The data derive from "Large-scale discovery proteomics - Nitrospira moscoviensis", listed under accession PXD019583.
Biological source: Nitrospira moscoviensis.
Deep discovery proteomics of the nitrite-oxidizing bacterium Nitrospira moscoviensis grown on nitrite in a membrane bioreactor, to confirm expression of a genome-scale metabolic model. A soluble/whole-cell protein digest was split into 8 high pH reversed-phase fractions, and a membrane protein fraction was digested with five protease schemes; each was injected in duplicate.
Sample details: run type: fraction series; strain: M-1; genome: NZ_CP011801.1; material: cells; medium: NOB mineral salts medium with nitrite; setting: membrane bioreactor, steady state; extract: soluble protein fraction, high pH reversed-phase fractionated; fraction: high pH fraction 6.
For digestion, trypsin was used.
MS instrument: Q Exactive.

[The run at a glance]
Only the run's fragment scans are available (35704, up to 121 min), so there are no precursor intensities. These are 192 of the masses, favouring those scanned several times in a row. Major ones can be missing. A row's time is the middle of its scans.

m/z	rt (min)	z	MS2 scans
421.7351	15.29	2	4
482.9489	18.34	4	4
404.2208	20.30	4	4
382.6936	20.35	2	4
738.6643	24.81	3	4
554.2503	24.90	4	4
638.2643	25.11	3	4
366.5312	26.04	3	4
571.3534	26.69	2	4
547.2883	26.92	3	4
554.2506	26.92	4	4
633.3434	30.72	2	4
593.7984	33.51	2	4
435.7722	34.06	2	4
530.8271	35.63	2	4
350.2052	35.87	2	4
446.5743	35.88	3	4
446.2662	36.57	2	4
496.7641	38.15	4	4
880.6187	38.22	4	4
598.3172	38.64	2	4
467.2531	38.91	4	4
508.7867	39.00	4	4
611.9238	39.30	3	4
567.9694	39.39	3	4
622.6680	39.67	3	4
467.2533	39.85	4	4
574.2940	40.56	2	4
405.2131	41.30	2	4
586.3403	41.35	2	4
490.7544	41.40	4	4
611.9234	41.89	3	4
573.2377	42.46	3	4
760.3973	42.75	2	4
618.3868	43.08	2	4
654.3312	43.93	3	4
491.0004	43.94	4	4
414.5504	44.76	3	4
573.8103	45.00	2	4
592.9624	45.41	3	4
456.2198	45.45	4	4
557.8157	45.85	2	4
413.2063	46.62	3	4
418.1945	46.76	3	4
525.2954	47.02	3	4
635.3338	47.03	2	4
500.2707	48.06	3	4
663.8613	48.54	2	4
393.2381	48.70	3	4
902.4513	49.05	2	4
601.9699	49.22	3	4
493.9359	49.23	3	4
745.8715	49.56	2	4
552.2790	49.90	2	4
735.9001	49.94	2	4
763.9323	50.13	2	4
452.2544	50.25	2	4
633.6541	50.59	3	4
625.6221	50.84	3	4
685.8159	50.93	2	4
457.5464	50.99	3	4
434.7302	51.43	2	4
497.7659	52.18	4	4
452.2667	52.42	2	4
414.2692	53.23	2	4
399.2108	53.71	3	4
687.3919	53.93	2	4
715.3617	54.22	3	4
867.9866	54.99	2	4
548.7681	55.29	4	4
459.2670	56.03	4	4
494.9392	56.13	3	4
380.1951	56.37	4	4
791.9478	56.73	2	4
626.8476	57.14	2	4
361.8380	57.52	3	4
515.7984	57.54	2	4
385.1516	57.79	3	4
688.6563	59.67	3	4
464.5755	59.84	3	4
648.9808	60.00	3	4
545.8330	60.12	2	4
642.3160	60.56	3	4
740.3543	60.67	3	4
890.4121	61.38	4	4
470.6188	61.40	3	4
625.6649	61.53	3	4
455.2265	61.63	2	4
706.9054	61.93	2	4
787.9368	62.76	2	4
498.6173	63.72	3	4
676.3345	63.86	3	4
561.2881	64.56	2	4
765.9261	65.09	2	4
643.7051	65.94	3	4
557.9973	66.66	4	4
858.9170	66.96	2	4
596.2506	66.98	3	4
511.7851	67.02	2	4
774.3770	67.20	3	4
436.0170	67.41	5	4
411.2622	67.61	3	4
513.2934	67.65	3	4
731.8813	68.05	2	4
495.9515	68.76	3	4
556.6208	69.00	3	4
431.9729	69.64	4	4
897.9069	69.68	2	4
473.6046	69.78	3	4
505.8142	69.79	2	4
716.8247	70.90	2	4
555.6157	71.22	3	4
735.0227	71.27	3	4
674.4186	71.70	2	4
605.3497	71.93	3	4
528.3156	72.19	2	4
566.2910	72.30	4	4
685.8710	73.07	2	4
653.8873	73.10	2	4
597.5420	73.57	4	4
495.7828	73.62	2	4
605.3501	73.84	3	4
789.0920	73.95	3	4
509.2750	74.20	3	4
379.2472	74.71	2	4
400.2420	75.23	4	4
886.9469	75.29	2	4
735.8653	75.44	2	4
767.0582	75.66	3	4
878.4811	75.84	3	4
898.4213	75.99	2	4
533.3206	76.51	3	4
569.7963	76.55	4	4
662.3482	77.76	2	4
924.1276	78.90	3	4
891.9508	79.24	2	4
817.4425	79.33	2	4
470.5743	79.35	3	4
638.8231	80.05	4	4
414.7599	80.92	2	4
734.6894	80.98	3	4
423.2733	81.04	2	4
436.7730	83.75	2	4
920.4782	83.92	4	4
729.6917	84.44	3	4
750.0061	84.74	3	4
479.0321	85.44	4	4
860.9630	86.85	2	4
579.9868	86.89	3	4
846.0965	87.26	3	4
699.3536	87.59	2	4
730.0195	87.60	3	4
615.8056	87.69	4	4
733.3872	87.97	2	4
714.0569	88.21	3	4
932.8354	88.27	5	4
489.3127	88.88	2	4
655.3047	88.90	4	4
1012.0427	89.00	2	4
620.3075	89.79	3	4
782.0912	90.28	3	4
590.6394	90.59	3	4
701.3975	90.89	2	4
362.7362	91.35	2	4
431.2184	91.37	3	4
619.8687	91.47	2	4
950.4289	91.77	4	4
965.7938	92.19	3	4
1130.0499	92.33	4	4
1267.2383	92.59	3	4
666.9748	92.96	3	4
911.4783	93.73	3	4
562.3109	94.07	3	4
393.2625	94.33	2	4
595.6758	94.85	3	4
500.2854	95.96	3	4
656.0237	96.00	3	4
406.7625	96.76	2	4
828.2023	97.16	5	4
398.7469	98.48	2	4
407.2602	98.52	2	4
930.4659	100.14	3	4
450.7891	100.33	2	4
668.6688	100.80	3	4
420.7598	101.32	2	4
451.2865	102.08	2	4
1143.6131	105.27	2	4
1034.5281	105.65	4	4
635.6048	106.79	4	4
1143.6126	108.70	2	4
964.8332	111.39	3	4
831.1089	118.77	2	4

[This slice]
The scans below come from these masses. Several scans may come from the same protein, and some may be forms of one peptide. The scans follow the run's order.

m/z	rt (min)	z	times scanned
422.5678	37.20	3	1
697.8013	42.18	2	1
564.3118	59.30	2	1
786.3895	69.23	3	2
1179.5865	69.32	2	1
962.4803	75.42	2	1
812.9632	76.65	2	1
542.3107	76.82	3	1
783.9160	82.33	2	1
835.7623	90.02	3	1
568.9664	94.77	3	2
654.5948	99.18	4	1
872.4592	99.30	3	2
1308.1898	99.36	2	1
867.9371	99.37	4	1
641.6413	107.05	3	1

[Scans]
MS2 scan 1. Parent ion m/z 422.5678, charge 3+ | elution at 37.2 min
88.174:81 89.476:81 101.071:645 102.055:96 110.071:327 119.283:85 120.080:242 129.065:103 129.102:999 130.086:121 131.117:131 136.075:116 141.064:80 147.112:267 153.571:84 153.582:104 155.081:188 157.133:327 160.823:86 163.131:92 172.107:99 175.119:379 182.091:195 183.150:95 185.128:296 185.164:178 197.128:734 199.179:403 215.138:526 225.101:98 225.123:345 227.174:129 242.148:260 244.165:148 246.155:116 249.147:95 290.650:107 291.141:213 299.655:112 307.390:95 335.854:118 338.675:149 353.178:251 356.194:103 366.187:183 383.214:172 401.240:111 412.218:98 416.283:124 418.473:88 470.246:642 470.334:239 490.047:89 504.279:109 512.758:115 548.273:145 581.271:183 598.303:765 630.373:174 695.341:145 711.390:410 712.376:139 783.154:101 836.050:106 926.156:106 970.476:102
Sequences that fit:
* ELQALLQSHAR, 99%
Protein: Pentapeptide repeat protein (NITMOv2_3836, A0A0K2GGY8)
Ion assignments: 101.07 is immonium Q, 102.06 is a(1), 110.07 is immonium H, 175.12 is y(1), 215.14 is a(2), 225.12 is b(2)-H2O, 246.16 is y(2), 290.65 is y(5)-H2O²⁺, 291.14 is y(5)-NH3²⁺, 299.66 is y(5)²⁺, 353.18 is b(3)-H2O, 356.19 is y(6)²⁺, 366.19 is y(3)-NH3, 383.21 is y(3), 470.25 is y(4), 581.27 is y(5)-NH3, 598.30 is y(5), 711.39 is y(6)

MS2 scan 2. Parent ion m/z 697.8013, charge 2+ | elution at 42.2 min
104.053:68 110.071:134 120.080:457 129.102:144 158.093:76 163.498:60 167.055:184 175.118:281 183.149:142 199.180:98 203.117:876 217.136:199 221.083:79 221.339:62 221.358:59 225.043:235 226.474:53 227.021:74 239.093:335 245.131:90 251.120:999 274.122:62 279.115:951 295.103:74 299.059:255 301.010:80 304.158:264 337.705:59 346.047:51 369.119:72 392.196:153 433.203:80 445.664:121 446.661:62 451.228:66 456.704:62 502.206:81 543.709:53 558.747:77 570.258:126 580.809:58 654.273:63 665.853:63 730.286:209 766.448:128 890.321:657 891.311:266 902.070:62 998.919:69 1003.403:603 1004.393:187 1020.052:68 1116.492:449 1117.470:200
Sequences that fit:
* FMLLC(+57.02)C(+57.02)HEER, 99%
Protein: YCII-related domain-containing protein (NITMOv2_0940, A0A0K2G928)
Ion assignments: 104.05 is immonium M, 110.07 is immonium H, 120.08 is immonium F, 158.09 is y(1)-NH3, 175.12 is y(1), 217.14 is internal ML-CO, 245.13 is internal ML, 251.12 is a(2), 274.12 is internal LC(+57.02), 279.12 is b(2), 304.16 is y(2), 392.20 is b(3), 433.20 is y(3), 445.66 is y(6)²⁺, 502.21 is y(7)²⁺, 558.75 is y(8)²⁺, 570.26 is y(4), 730.29 is y(5), 890.32 is y(6), 1003.40 is y(7), 1116.49 is y(8)

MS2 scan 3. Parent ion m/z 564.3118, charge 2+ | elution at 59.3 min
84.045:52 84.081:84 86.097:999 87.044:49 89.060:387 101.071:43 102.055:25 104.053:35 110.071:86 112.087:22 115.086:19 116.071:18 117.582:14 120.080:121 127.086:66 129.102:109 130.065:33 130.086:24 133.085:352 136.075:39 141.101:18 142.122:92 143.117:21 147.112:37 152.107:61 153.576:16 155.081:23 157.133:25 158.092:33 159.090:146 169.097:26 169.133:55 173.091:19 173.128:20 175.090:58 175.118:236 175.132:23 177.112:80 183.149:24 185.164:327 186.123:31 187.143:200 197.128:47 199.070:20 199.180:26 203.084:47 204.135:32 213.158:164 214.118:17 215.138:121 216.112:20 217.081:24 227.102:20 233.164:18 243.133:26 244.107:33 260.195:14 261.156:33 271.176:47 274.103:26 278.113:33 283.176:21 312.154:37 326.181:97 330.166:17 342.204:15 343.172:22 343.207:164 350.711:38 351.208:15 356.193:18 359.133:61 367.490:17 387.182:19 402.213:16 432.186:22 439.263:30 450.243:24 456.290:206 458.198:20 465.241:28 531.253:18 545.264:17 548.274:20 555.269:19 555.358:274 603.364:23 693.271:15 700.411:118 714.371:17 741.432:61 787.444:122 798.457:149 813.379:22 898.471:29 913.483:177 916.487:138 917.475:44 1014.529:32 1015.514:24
Sequences that fit:
* LTDGWVLPAR, 99%
Protein: Transcription-repair-coupling factor (mfd, A0A0K2GJ73)
Ion assignments: 86.10 is immonium L/I, 112.09 is immonium R-NH3, 141.10 is internal PA-CO, 158.09 is y(1)-NH3, 159.09 is immonium W, 169.10 is internal PA, 175.12 is y(1), 187.14 is a(2), 197.13 is b(2)-H2O, 199.07 is internal TD-H2O, 215.14 is b(2), 216.11 is internal GW-CO, 217.08 is internal TD, 244.11 is internal GW, 274.10 is internal TDG, 312.15 is b(3)-H2O, 326.18 is y(3)-NH3, 330.17 is b(3), 343.17 is internal GWV, 343.21 is y(3), 359.13 is internal DGW, 387.18 is b(4), 439.26 is y(4)-NH3, 456.29 is y(4), 458.20 is internal DGWV, 555.36 is y(5), 741.43 is y(6), 798.46 is y(7), 913.48 is y(8), 1014.53 is y(9)
Probable second peptide in the scan: VLESPALLMR (2+, m/z 564.82): 213.16 is b(2), 603.36 is y(5), 700.41 is y(6), 787.44 is y(7), 916.49 is y(8)

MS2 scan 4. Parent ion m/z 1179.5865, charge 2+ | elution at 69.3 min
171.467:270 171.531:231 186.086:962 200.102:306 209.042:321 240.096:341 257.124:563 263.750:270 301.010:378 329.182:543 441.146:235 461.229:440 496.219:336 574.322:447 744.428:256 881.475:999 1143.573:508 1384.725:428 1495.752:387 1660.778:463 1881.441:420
Sequences that fit:
* ANAQQANFQGALFDHAVLDQAK selected as M+1, 90%
Protein: Pentapeptide repeat protein (NITMOv2_3836, A0A0K2GGY8)
Ion assignments: 186.09 is b(2), 200.10 is internal AQ, 240.10 is b(3)-NH3, 257.12 is b(3), 329.18 is y(3)-NH3, 461.23 is y(4), 496.22 is b(5)-NH3, 574.32 is y(5), 744.43 is y(7), 881.48 is y(8), 1143.57 is y(10), 1384.73 is y(13), 1495.75 is y(14)-NH3

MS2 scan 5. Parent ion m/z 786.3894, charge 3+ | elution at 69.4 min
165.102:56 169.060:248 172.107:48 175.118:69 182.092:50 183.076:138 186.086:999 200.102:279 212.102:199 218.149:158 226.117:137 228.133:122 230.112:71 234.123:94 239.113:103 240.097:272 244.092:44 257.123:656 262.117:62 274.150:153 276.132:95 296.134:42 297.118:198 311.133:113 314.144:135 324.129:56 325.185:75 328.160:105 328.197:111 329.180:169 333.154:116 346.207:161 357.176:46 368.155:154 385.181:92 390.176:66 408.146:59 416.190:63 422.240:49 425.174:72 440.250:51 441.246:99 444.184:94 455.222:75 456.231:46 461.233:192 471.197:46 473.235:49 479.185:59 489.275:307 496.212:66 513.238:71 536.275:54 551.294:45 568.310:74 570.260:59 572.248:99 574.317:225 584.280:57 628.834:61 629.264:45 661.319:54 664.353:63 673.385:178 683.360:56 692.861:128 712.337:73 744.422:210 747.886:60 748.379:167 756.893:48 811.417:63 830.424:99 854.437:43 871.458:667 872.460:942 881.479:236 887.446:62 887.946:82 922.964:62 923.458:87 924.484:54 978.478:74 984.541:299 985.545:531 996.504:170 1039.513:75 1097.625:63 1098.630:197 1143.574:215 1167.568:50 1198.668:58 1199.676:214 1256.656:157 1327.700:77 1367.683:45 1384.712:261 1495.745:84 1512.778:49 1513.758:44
Sequences that fit:
* ANAQQANFQGALFDHAVLDQAK, 99%
Protein: Pentapeptide repeat protein (NITMOv2_3836, A0A0K2GGY8)
Ion assignments: 169.06 is b(2)-NH3, 172.11 is internal AQ-CO, 186.09 is b(2), 200.10 is internal AQ, 218.15 is y(2), 234.12 is internal NF-CO, 239.11 is b(3)-H2O, 240.10 is b(3)-NH3, 244.09 is internal DQ, 257.12 is b(3), 262.12 is internal NF, 276.13 is internal FQ, 314.14 is internal NAQ, 324.13 is internal DHA, 328.16 is internal AQQ, 328.20 is y(3)-H2O, 329.18 is y(3)-NH3, 333.15 is internal ANF, 346.21 is y(3), 357.18 is internal LDQ, 368.16 is b(4)-NH3, 385.18 is b(4), 390.18 is internal NFQ, 441.25 is y(8)²⁺, 461.23 is y(4), 471.20 is internal FDHA, 496.21 is b(5)-NH3, 513.24 is b(5), 574.32 is y(5), 584.28 is b(6), 628.83 is y(11)²⁺, 664.35 is y(12)²⁺, 673.39 is y(6), 692.86 is y(13)²⁺, 744.42 is y(7), 747.89 is y(14)-H2O²⁺, 748.38 is y(14)-NH3²⁺, 756.89 is y(14)²⁺, 830.42 is y(15)²⁺, 881.48 is y(8), 887.45 is y(16)²⁺, 887.95 is y(16)²⁺ isotope, 922.96 is y(17)²⁺, 923.46 is y(17)²⁺ isotope, 978.48 is y(18)-NH3²⁺, 996.50 is y(9), 1143.57 is y(10), 1256.66 is y(11), 1327.70 is y(12), 1367.68 is y(13)-NH3, 1384.71 is y(13), 1495.75 is y(14)-NH3, 1512.78 is y(14)

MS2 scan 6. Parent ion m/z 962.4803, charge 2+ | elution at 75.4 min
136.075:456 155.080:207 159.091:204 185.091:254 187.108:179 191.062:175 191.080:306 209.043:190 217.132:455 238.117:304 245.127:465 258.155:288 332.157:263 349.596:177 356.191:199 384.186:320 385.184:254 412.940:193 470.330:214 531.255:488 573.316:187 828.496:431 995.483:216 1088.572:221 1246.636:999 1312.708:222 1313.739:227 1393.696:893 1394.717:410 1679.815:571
Sequences that fit:
* FPSAQFGTMEVRPVTVAS, 90%
Protein: YCII-related domain-containing protein (NITMOv2_0940, A0A0K2G928)
Ion assignments: 185.09 is internal PS, 217.13 is a(2), 245.13 is b(2), 332.16 is b(3), 384.19 is internal PSAQ, 385.18 is b(4)-H2O, 531.26 is b(5), 573.32 is y(6), 828.50 is y(8), 1088.57 is y(10), 1246.64 is y(12), 1393.70 is y(13), 1679.82 is y(16)

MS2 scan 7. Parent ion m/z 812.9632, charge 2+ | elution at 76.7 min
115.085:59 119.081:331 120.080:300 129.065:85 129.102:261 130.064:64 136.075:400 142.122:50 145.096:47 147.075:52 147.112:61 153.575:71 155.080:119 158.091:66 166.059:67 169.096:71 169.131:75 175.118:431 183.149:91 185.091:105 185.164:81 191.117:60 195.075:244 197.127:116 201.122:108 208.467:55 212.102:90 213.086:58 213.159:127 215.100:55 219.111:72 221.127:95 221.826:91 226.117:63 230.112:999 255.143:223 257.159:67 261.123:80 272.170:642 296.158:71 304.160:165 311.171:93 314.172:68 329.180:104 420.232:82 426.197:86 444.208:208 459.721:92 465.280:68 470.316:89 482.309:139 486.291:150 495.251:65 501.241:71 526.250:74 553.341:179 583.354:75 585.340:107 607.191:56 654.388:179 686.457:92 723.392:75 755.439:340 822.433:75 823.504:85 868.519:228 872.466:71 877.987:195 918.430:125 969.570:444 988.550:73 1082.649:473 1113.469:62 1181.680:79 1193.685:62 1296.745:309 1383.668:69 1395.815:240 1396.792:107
Sequences that fit:
* TQVDVLTLTATPIPR, 99%
Protein: Transcription-repair-coupling factor (mfd, A0A0K2GJ73)
Ion assignments: 158.09 is y(1)-NH3, 175.12 is y(1), 185.16 is internal VL-CO, 212.10 is b(2)-H2O, 213.09 is b(2)-NH3, 213.16 is internal VL, 215.10 is internal VD, 230.11 is b(2), 255.14 is y(2)-NH3, 272.17 is y(2), 311.17 is b(3)-H2O, 329.18 is b(3), 426.20 is b(4)-H2O, 444.21 is b(4), 465.28 is y(4)-NH3, 482.31 is y(4), 526.25 is b(5)-NH3, 583.35 is y(5), 654.39 is y(6), 755.44 is y(7), 868.52 is y(8), 969.57 is y(9), 1082.65 is y(10), 1296.75 is y(12), 1395.82 is y(13)

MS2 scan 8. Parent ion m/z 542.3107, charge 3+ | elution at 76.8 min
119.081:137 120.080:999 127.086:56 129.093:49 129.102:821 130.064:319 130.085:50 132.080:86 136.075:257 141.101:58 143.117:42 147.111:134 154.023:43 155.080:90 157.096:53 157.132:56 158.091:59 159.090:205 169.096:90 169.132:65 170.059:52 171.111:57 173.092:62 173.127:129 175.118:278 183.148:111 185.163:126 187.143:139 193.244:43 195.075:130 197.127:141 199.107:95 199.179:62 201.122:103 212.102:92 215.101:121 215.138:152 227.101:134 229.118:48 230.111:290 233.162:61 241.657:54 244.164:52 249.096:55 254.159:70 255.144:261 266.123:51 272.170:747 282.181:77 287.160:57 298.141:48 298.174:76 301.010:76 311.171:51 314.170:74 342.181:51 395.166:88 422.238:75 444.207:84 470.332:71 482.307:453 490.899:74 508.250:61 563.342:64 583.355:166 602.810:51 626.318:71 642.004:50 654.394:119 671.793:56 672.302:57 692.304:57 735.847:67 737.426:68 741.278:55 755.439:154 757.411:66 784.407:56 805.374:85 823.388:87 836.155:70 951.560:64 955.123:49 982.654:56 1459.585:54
Same neutral mass as scan 7, at another charge and at about the same time. The peaks in common include scan 7's b(2), b(4), y(1), y(2), y(4), y(5), y(6) and y(7).
Sequences that fit:
* TQVDVLTLTATPIPR, 99%
Protein: Transcription-repair-coupling factor (mfd, A0A0K2GJ73)
Ion assignments: 158.09 is y(1)-NH3, 175.12 is y(1), 212.10 is b(2)-H2O, 230.11 is b(2), 241.66 is y(4)²⁺, 254.16 is y(2)-H2O, 255.14 is y(2)-NH3, 272.17 is y(2), 311.17 is b(3)-H2O, 314.17 is internal VDV, 444.21 is b(4), 482.31 is y(4), 583.36 is y(5), 654.39 is y(6), 737.43 is y(7)-H2O, 755.44 is y(7), 757.41 is b(7), 951.56 is y(9)-H2O

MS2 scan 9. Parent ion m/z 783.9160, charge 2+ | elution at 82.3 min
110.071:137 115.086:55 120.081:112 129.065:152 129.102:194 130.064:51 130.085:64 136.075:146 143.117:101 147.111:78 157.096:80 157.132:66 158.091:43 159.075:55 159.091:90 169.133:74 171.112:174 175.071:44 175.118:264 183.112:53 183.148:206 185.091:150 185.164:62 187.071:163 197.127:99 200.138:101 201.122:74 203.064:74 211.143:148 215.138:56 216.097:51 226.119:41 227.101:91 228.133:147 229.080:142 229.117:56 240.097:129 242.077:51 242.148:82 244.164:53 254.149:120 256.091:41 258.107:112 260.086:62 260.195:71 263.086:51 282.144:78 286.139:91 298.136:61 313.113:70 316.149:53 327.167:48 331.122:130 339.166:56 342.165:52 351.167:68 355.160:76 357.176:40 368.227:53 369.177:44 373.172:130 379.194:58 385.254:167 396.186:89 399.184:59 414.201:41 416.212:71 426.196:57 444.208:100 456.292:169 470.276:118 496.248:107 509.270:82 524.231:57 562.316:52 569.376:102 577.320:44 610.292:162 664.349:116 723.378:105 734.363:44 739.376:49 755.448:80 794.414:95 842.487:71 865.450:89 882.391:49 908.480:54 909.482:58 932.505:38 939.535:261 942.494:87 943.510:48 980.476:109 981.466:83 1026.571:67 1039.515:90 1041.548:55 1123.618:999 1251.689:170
Sequences that fit:
* SDLGAPSPSWLAPLR, 99%
Protein: Transcription-repair-coupling factor (mfd, A0A0K2GJ73)
Ion assignments: 158.09 is y(1)-NH3, 159.09 is immonium W, 175.07 is a(2), 175.12 is y(1), 203.06 is b(2), 226.12 is internal GAP, 242.15 is internal LGA, 282.14 is internal PSP, 286.14 is internal DLG, 298.14 is b(3)-H2O, 316.15 is b(3), 355.16 is b(4)-H2O, 368.23 is y(3)-NH3, 369.18 is internal PSPS, 373.17 is b(4), 385.25 is y(3), 416.21 is a(5), 426.20 is b(5)-H2O, 444.21 is b(5), 456.29 is y(4), 470.28 is y(8)²⁺, 562.32 is y(10)²⁺, 569.38 is y(5), 755.45 is y(6), 842.49 is y(7), 939.54 is y(8), 1026.57 is y(9), 1123.62 is y(10), 1251.69 is y(12)
Probable second peptide in the scan: EQVGWHYTNSGIDAALNGTYR (3+, m/z 784.70): 258.11 is b(2), 357.18 is b(3), 496.25 is y(4), 610.29 is y(5), 723.38 is y(6), 794.41 is y(7), 865.45 is y(8), 980.48 is y(9)

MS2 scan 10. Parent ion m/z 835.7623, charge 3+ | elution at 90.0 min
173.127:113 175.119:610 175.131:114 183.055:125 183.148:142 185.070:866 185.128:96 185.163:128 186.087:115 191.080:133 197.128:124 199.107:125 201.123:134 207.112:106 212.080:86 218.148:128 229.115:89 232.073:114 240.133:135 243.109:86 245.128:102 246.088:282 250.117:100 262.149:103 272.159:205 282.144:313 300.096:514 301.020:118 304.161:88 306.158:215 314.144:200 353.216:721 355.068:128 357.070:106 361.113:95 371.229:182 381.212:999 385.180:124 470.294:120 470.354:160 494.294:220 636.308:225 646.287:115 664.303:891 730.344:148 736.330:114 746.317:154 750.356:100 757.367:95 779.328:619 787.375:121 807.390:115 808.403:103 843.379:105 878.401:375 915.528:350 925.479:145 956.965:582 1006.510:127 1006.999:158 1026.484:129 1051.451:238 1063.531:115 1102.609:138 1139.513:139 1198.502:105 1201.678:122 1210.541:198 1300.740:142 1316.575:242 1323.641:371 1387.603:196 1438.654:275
Sequences that fit:
* (-17.03)-QVAVLVPTTLLAHQHYDNFAER, 99%
Protein: Transcription-repair-coupling factor (mfd, A0A0K2GJ73)
Ion assignments: 175.12 is y(1), 282.14 is b(3), 304.16 is y(2), 353.22 is a(4), 381.21 is b(4), 494.29 is b(5), 636.31 is y(5), 807.39 is y(13)²⁺, 956.97 is y(16)²⁺, 1006.51 is y(17)²⁺, 1051.45 is y(8), 1316.58 is y(10), 1387.60 is y(11)

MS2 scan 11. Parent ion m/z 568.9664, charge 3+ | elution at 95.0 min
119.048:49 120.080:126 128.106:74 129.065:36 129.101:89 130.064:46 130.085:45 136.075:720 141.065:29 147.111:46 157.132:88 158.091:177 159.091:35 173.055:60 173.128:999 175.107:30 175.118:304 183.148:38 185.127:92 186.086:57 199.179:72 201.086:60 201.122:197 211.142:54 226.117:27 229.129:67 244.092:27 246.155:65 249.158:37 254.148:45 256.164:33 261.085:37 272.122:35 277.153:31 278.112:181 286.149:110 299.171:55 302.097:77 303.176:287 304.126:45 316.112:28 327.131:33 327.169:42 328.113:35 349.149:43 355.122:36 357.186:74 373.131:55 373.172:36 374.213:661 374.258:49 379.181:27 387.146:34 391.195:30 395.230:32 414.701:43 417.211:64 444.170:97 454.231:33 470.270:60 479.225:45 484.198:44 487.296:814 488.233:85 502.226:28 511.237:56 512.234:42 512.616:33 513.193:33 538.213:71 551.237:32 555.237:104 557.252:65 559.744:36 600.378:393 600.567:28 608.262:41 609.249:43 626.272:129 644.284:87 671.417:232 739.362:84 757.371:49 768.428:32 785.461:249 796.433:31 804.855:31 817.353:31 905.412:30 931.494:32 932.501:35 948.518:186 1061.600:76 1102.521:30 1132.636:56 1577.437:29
Sequences that fit:
* SIGDEAALYNALLAGAR, 99%
Protein: Pentapeptide repeat protein (NITMOv2_3836, A0A0K2GGY8)
Ion assignments: 129.07 is internal AG, 136.08 is immonium Y, 157.13 is internal AL-CO, 158.09 is y(1)-NH3, 173.06 is internal GD, 173.13 is a(2), 175.12 is y(1), 185.13 is internal AL, 186.09 is internal NA, 201.09 is internal EA, 201.12 is b(2), 229.13 is y(2)-NH3, 246.16 is y(2), 249.16 is internal LY-CO, 256.16 is internal AAL, 272.12 is internal EAA, 277.15 is internal LY, 278.11 is internal YN, 286.15 is y(3)-NH3, 299.17 is internal NAL, 302.10 is internal GDE, 303.18 is y(3), 316.11 is internal DEA, 349.15 is internal YNA, 357.19 is y(4)-NH3, 373.13 is internal GDEA, 373.17 is b(4), 374.21 is y(4), 387.15 is internal DEAA, 391.20 is internal LYN, 470.27 is y(5)-NH3, 484.20 is b(5)-H2O, 487.30 is y(5), 555.24 is b(6)-H2O, 600.38 is y(6), 626.27 is b(7)-H2O, 644.28 is b(7), 671.42 is y(7), 739.36 is b(8)-H2O, 757.37 is b(8), 768.43 is y(8)-NH3, 785.46 is y(8), 931.49 is y(9)-NH3, 932.50 is y(9)-NH3 isotope, 948.52 is y(9), 1061.60 is y(10), 1132.64 is y(11)

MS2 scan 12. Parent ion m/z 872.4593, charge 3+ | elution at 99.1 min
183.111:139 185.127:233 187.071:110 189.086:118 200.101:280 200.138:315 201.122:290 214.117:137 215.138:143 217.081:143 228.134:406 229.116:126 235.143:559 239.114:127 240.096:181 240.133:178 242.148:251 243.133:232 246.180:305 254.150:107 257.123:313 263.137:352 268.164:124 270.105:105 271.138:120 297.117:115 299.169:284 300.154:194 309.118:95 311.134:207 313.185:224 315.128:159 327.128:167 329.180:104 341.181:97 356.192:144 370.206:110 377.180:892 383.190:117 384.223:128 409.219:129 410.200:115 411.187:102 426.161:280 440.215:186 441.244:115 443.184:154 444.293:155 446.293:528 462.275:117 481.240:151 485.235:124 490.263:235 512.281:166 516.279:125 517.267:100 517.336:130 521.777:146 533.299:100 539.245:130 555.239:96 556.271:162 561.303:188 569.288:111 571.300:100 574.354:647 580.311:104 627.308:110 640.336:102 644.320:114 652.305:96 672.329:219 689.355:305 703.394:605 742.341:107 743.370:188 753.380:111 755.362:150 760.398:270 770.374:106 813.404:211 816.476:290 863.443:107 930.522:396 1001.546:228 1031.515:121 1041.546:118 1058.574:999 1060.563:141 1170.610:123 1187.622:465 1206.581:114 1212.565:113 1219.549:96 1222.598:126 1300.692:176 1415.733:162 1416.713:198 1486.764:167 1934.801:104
Sequences that fit:
* YVNLAGAALQQADLEGANLEGASLVK, 99%
Protein: Pentapeptide repeat protein (NITMOv2_3836, A0A0K2GGY8)
Ion assignments: 183.11 is internal SL-H2O, 185.13 is internal LA, 187.07 is internal AD, 200.10 is internal QA, 200.14 is internal NL-CO, 201.12 is internal SL, 214.12 is internal VN, 215.14 is y(4)-NH3²⁺, 228.13 is internal NL, 229.12 is internal DL, 235.14 is a(2), 242.15 is internal LQ, 243.13 is internal LE, 246.18 is y(2), 257.12 is internal QQ, 263.14 is b(2), 271.14 is internal AGAA, 299.17 is internal NLA, 300.15 is internal ADL, 313.19 is internal ALQ, 315.13 is internal QAD, 329.18 is internal GASL, 356.19 is internal NLAG, 370.21 is internal LQQ, 377.18 is b(3), 384.22 is internal AALQ, 441.24 is internal ALQQ, 443.18 is internal QQAD, 446.29 is y(4), 490.26 is b(4), 517.34 is y(5), 561.30 is b(5), 574.35 is y(6), 672.33 is b(7)-NH3, 689.36 is b(7), 703.39 is y(7), 743.37 is b(8)-NH3, 760.40 is b(8), 816.48 is y(8), 863.44 is y(17)-NH3²⁺, 930.52 is y(9), 1001.55 is b(10), 1041.55 is y(11)-NH3, 1058.57 is y(11), 1170.61 is y(12)-NH3, 1187.62 is y(12), 1300.69 is y(13), 1415.73 is y(14), 1486.76 is y(15)

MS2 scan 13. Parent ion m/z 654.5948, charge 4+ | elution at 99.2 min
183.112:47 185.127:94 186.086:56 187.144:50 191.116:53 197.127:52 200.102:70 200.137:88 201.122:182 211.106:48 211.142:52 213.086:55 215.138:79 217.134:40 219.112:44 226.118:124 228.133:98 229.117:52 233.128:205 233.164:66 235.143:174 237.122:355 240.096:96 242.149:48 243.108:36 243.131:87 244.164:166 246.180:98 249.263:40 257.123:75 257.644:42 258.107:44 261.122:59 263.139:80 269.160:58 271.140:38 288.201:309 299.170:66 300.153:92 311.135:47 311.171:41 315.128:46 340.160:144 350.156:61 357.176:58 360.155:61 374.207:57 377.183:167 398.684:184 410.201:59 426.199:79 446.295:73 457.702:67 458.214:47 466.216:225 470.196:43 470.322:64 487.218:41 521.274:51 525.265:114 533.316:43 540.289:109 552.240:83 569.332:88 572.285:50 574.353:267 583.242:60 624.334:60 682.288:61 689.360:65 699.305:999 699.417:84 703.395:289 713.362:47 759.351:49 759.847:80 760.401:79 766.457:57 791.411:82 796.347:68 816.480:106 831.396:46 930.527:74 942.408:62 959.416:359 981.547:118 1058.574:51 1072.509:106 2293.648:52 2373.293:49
The same neutral mass as scan 12, in a different charge state and at about the same time. The peaks in common include that scan's b(8), y(2), y(4), y(6), y(7), y(8), y(9) and y(11).
Sequences that fit:
* YVNLAGAALQQADLEGANLEGASLVK, 90%
Protein: Pentapeptide repeat protein (NITMOv2_3836, A0A0K2GGY8)
Ion assignments: 215.14 is y(4)-NH3²⁺, 235.14 is a(2), 246.18 is y(2), 263.14 is b(2), 360.16 is b(3)-NH3, 377.18 is b(3), 446.30 is y(4), 521.27 is y(11)-NH3²⁺, 574.35 is y(6), 689.36 is b(7), 703.40 is y(7), 760.40 is b(8), 816.48 is y(8), 930.53 is y(9), 1058.57 is y(11)

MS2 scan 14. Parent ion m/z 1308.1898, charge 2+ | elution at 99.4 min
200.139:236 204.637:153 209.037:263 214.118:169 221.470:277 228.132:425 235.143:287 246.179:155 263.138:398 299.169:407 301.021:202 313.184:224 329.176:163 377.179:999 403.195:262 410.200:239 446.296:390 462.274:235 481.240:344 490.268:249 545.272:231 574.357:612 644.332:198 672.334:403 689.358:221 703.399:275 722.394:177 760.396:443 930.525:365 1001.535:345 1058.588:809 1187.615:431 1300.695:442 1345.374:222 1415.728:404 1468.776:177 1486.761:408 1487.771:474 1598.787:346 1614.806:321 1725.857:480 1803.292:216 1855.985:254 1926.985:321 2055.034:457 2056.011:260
Same neutral mass as scan 12, in a different charge state and at about the same time. The peaks in common include scan 12's y(6), y(7), y(9), y(11), y(12), y(13), y(14) and y(15).
Sequences that fit:
* YVNLAGAALQQADLEGANLEGASLVK, 90%
Protein: Pentapeptide repeat protein (NITMOv2_3836, A0A0K2GGY8)
Ion assignments: 200.14 is internal NL-CO, 214.12 is internal VN, 228.13 is internal NL, 235.14 is a(2), 246.18 is y(2), 263.14 is b(2), 299.17 is internal NLA, 313.18 is internal ALQ, 377.18 is b(3), 446.30 is y(4), 490.27 is b(4), 574.36 is y(6), 672.33 is b(7)-NH3, 689.36 is b(7), 703.40 is y(7), 760.40 is b(8), 930.53 is y(9), 1001.54 is b(10), 1058.59 is y(11), 1187.62 is y(12), 1300.70 is y(13), 1415.73 is y(14), 1468.78 is y(15)-H2O, 1486.76 is y(15), 1487.77 is y(15) isotope, 1614.81 is b(16), 1725.86 is y(17)-NH3, 1855.99 is y(18), 1926.99 is y(19), 2055.03 is y(21)

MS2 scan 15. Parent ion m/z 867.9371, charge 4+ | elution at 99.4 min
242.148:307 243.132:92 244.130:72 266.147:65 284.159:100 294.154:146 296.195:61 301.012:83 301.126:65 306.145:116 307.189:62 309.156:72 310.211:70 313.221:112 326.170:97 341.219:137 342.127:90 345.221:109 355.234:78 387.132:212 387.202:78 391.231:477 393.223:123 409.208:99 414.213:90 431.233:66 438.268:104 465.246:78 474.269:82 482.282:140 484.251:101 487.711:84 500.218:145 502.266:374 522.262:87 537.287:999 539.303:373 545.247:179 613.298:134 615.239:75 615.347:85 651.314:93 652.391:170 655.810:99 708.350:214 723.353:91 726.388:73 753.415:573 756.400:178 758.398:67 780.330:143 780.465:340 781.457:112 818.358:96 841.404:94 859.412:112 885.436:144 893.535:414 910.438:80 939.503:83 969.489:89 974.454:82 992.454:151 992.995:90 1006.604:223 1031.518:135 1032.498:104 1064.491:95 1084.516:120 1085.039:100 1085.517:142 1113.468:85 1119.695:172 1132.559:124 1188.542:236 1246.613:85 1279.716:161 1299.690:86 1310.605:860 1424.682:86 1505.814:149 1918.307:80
Sequences that fit:
* GHVVEEEPDPVLQLPVSAFIPEDFVADPHQR selected as M+2, 90%
Protein: Transcription-repair-coupling factor (mfd, A0A0K2GJ73)
Ion assignments: 266.15 is internal PVS-H2O, 284.16 is internal PVS, 294.15 is b(3), 306.15 is internal SAF, 310.21 is internal PVL, 341.22 is internal VLQ, 342.13 is internal EPD, 355.23 is internal LQL, 393.22 is b(4), 409.21 is internal PDPV, 438.27 is internal PVLQ, 465.25 is internal HVVE, 487.71 is b(9)-H2O²⁺, 502.27 is internal PVSAF, 522.26 is b(5), 537.29 is y(4), 545.25 is b(10)²⁺, 615.35 is internal PVSAFI, 651.31 is b(6), 655.81 is y(11)²⁺, 723.35 is y(6), 969.49 is y(8), 1084.52 is y(9), 1085.52 is y(9) isotope, 1188.54 is b(11), 1310.61 is y(11)

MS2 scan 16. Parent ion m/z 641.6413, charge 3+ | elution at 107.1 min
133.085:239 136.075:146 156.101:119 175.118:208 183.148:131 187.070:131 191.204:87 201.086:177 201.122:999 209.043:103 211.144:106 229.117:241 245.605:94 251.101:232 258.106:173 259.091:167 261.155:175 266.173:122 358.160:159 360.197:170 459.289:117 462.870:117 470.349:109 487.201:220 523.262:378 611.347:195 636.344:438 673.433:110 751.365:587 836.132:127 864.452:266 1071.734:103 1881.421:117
Sequences that fit:
* DIEEMAQELIDLYANR, 99%
Protein: Transcription-repair-coupling factor (mfd, A0A0K2GJ73)
Ion assignments: 136.08 is immonium Y, 175.12 is y(1), 201.12 is a(2), 229.12 is b(2), 258.11 is internal QE, 259.09 is internal EE, 358.16 is b(3), 360.20 is y(3), 487.20 is b(4), 523.26 is y(4), 636.34 is y(5), 751.37 is y(6), 864.45 is y(7)

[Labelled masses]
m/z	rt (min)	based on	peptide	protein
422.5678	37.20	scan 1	ELQALLQSHAR	Pentapeptide repeat protein (A0A0K2GGY8)
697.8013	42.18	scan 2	FMLLC(+57.02)C(+57.02)HEER	YCII-related domain-containing protein (A0A0K2G928)
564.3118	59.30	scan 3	LTDGWVLPAR	mfd
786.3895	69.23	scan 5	ANAQQANFQGALFDHAVLDQAK	Pentapeptide repeat protein (A0A0K2GGY8)
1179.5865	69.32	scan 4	ANAQQANFQGALFDHAVLDQAK selected as M+1	Pentapeptide repeat protein (A0A0K2GGY8)
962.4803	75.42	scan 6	FPSAQFGTMEVRPVTVAS	YCII-related domain-containing protein (A0A0K2G928)
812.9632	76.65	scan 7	TQVDVLTLTATPIPR	mfd
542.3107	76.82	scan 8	TQVDVLTLTATPIPR	mfd
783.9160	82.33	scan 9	SDLGAPSPSWLAPLR	mfd
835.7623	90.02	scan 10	(-17.03)-QVAVLVPTTLLAHQHYDNFAER	mfd
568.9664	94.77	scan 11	SIGDEAALYNALLAGAR	Pentapeptide repeat protein (A0A0K2GGY8)
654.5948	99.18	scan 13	YVNLAGAALQQADLEGANLEGASLVK	Pentapeptide repeat protein (A0A0K2GGY8)
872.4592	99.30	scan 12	YVNLAGAALQQADLEGANLEGASLVK	Pentapeptide repeat protein (A0A0K2GGY8)
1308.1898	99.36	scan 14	YVNLAGAALQQADLEGANLEGASLVK	Pentapeptide repeat protein (A0A0K2GGY8)
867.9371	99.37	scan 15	GHVVEEEPDPVLQLPVSAFIPEDFVADPHQR selected as M+2	mfd
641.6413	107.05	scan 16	DIEEMAQELIDLYANR	mfd

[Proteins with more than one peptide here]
- Scans 1, 4, 5, 11, 12, 13 and 14: 4 peptides of Pentapeptide repeat protein (NITMOv2_3836, A0A0K2GGY8). These scans cover residues 47-57, 145-161, 220-241 and 274-299 of its 468 residues.
- Scans 2 and 6: 2 peptides of YCII-related domain-containing protein (NITMOv2_0940, A0A0K2G928). These scans cover residues 45-54 and 141-158 of its 158 residues.
- Scans 3, 7, 8, 9, 10, 15 and 16: 6 peptides of Transcription-repair-coupling factor (mfd, A0A0K2GJ73). These scans cover residues 2-16, 226-235, 563-578, 654-675, 750-764 and 991-1021 of its 1155 residues.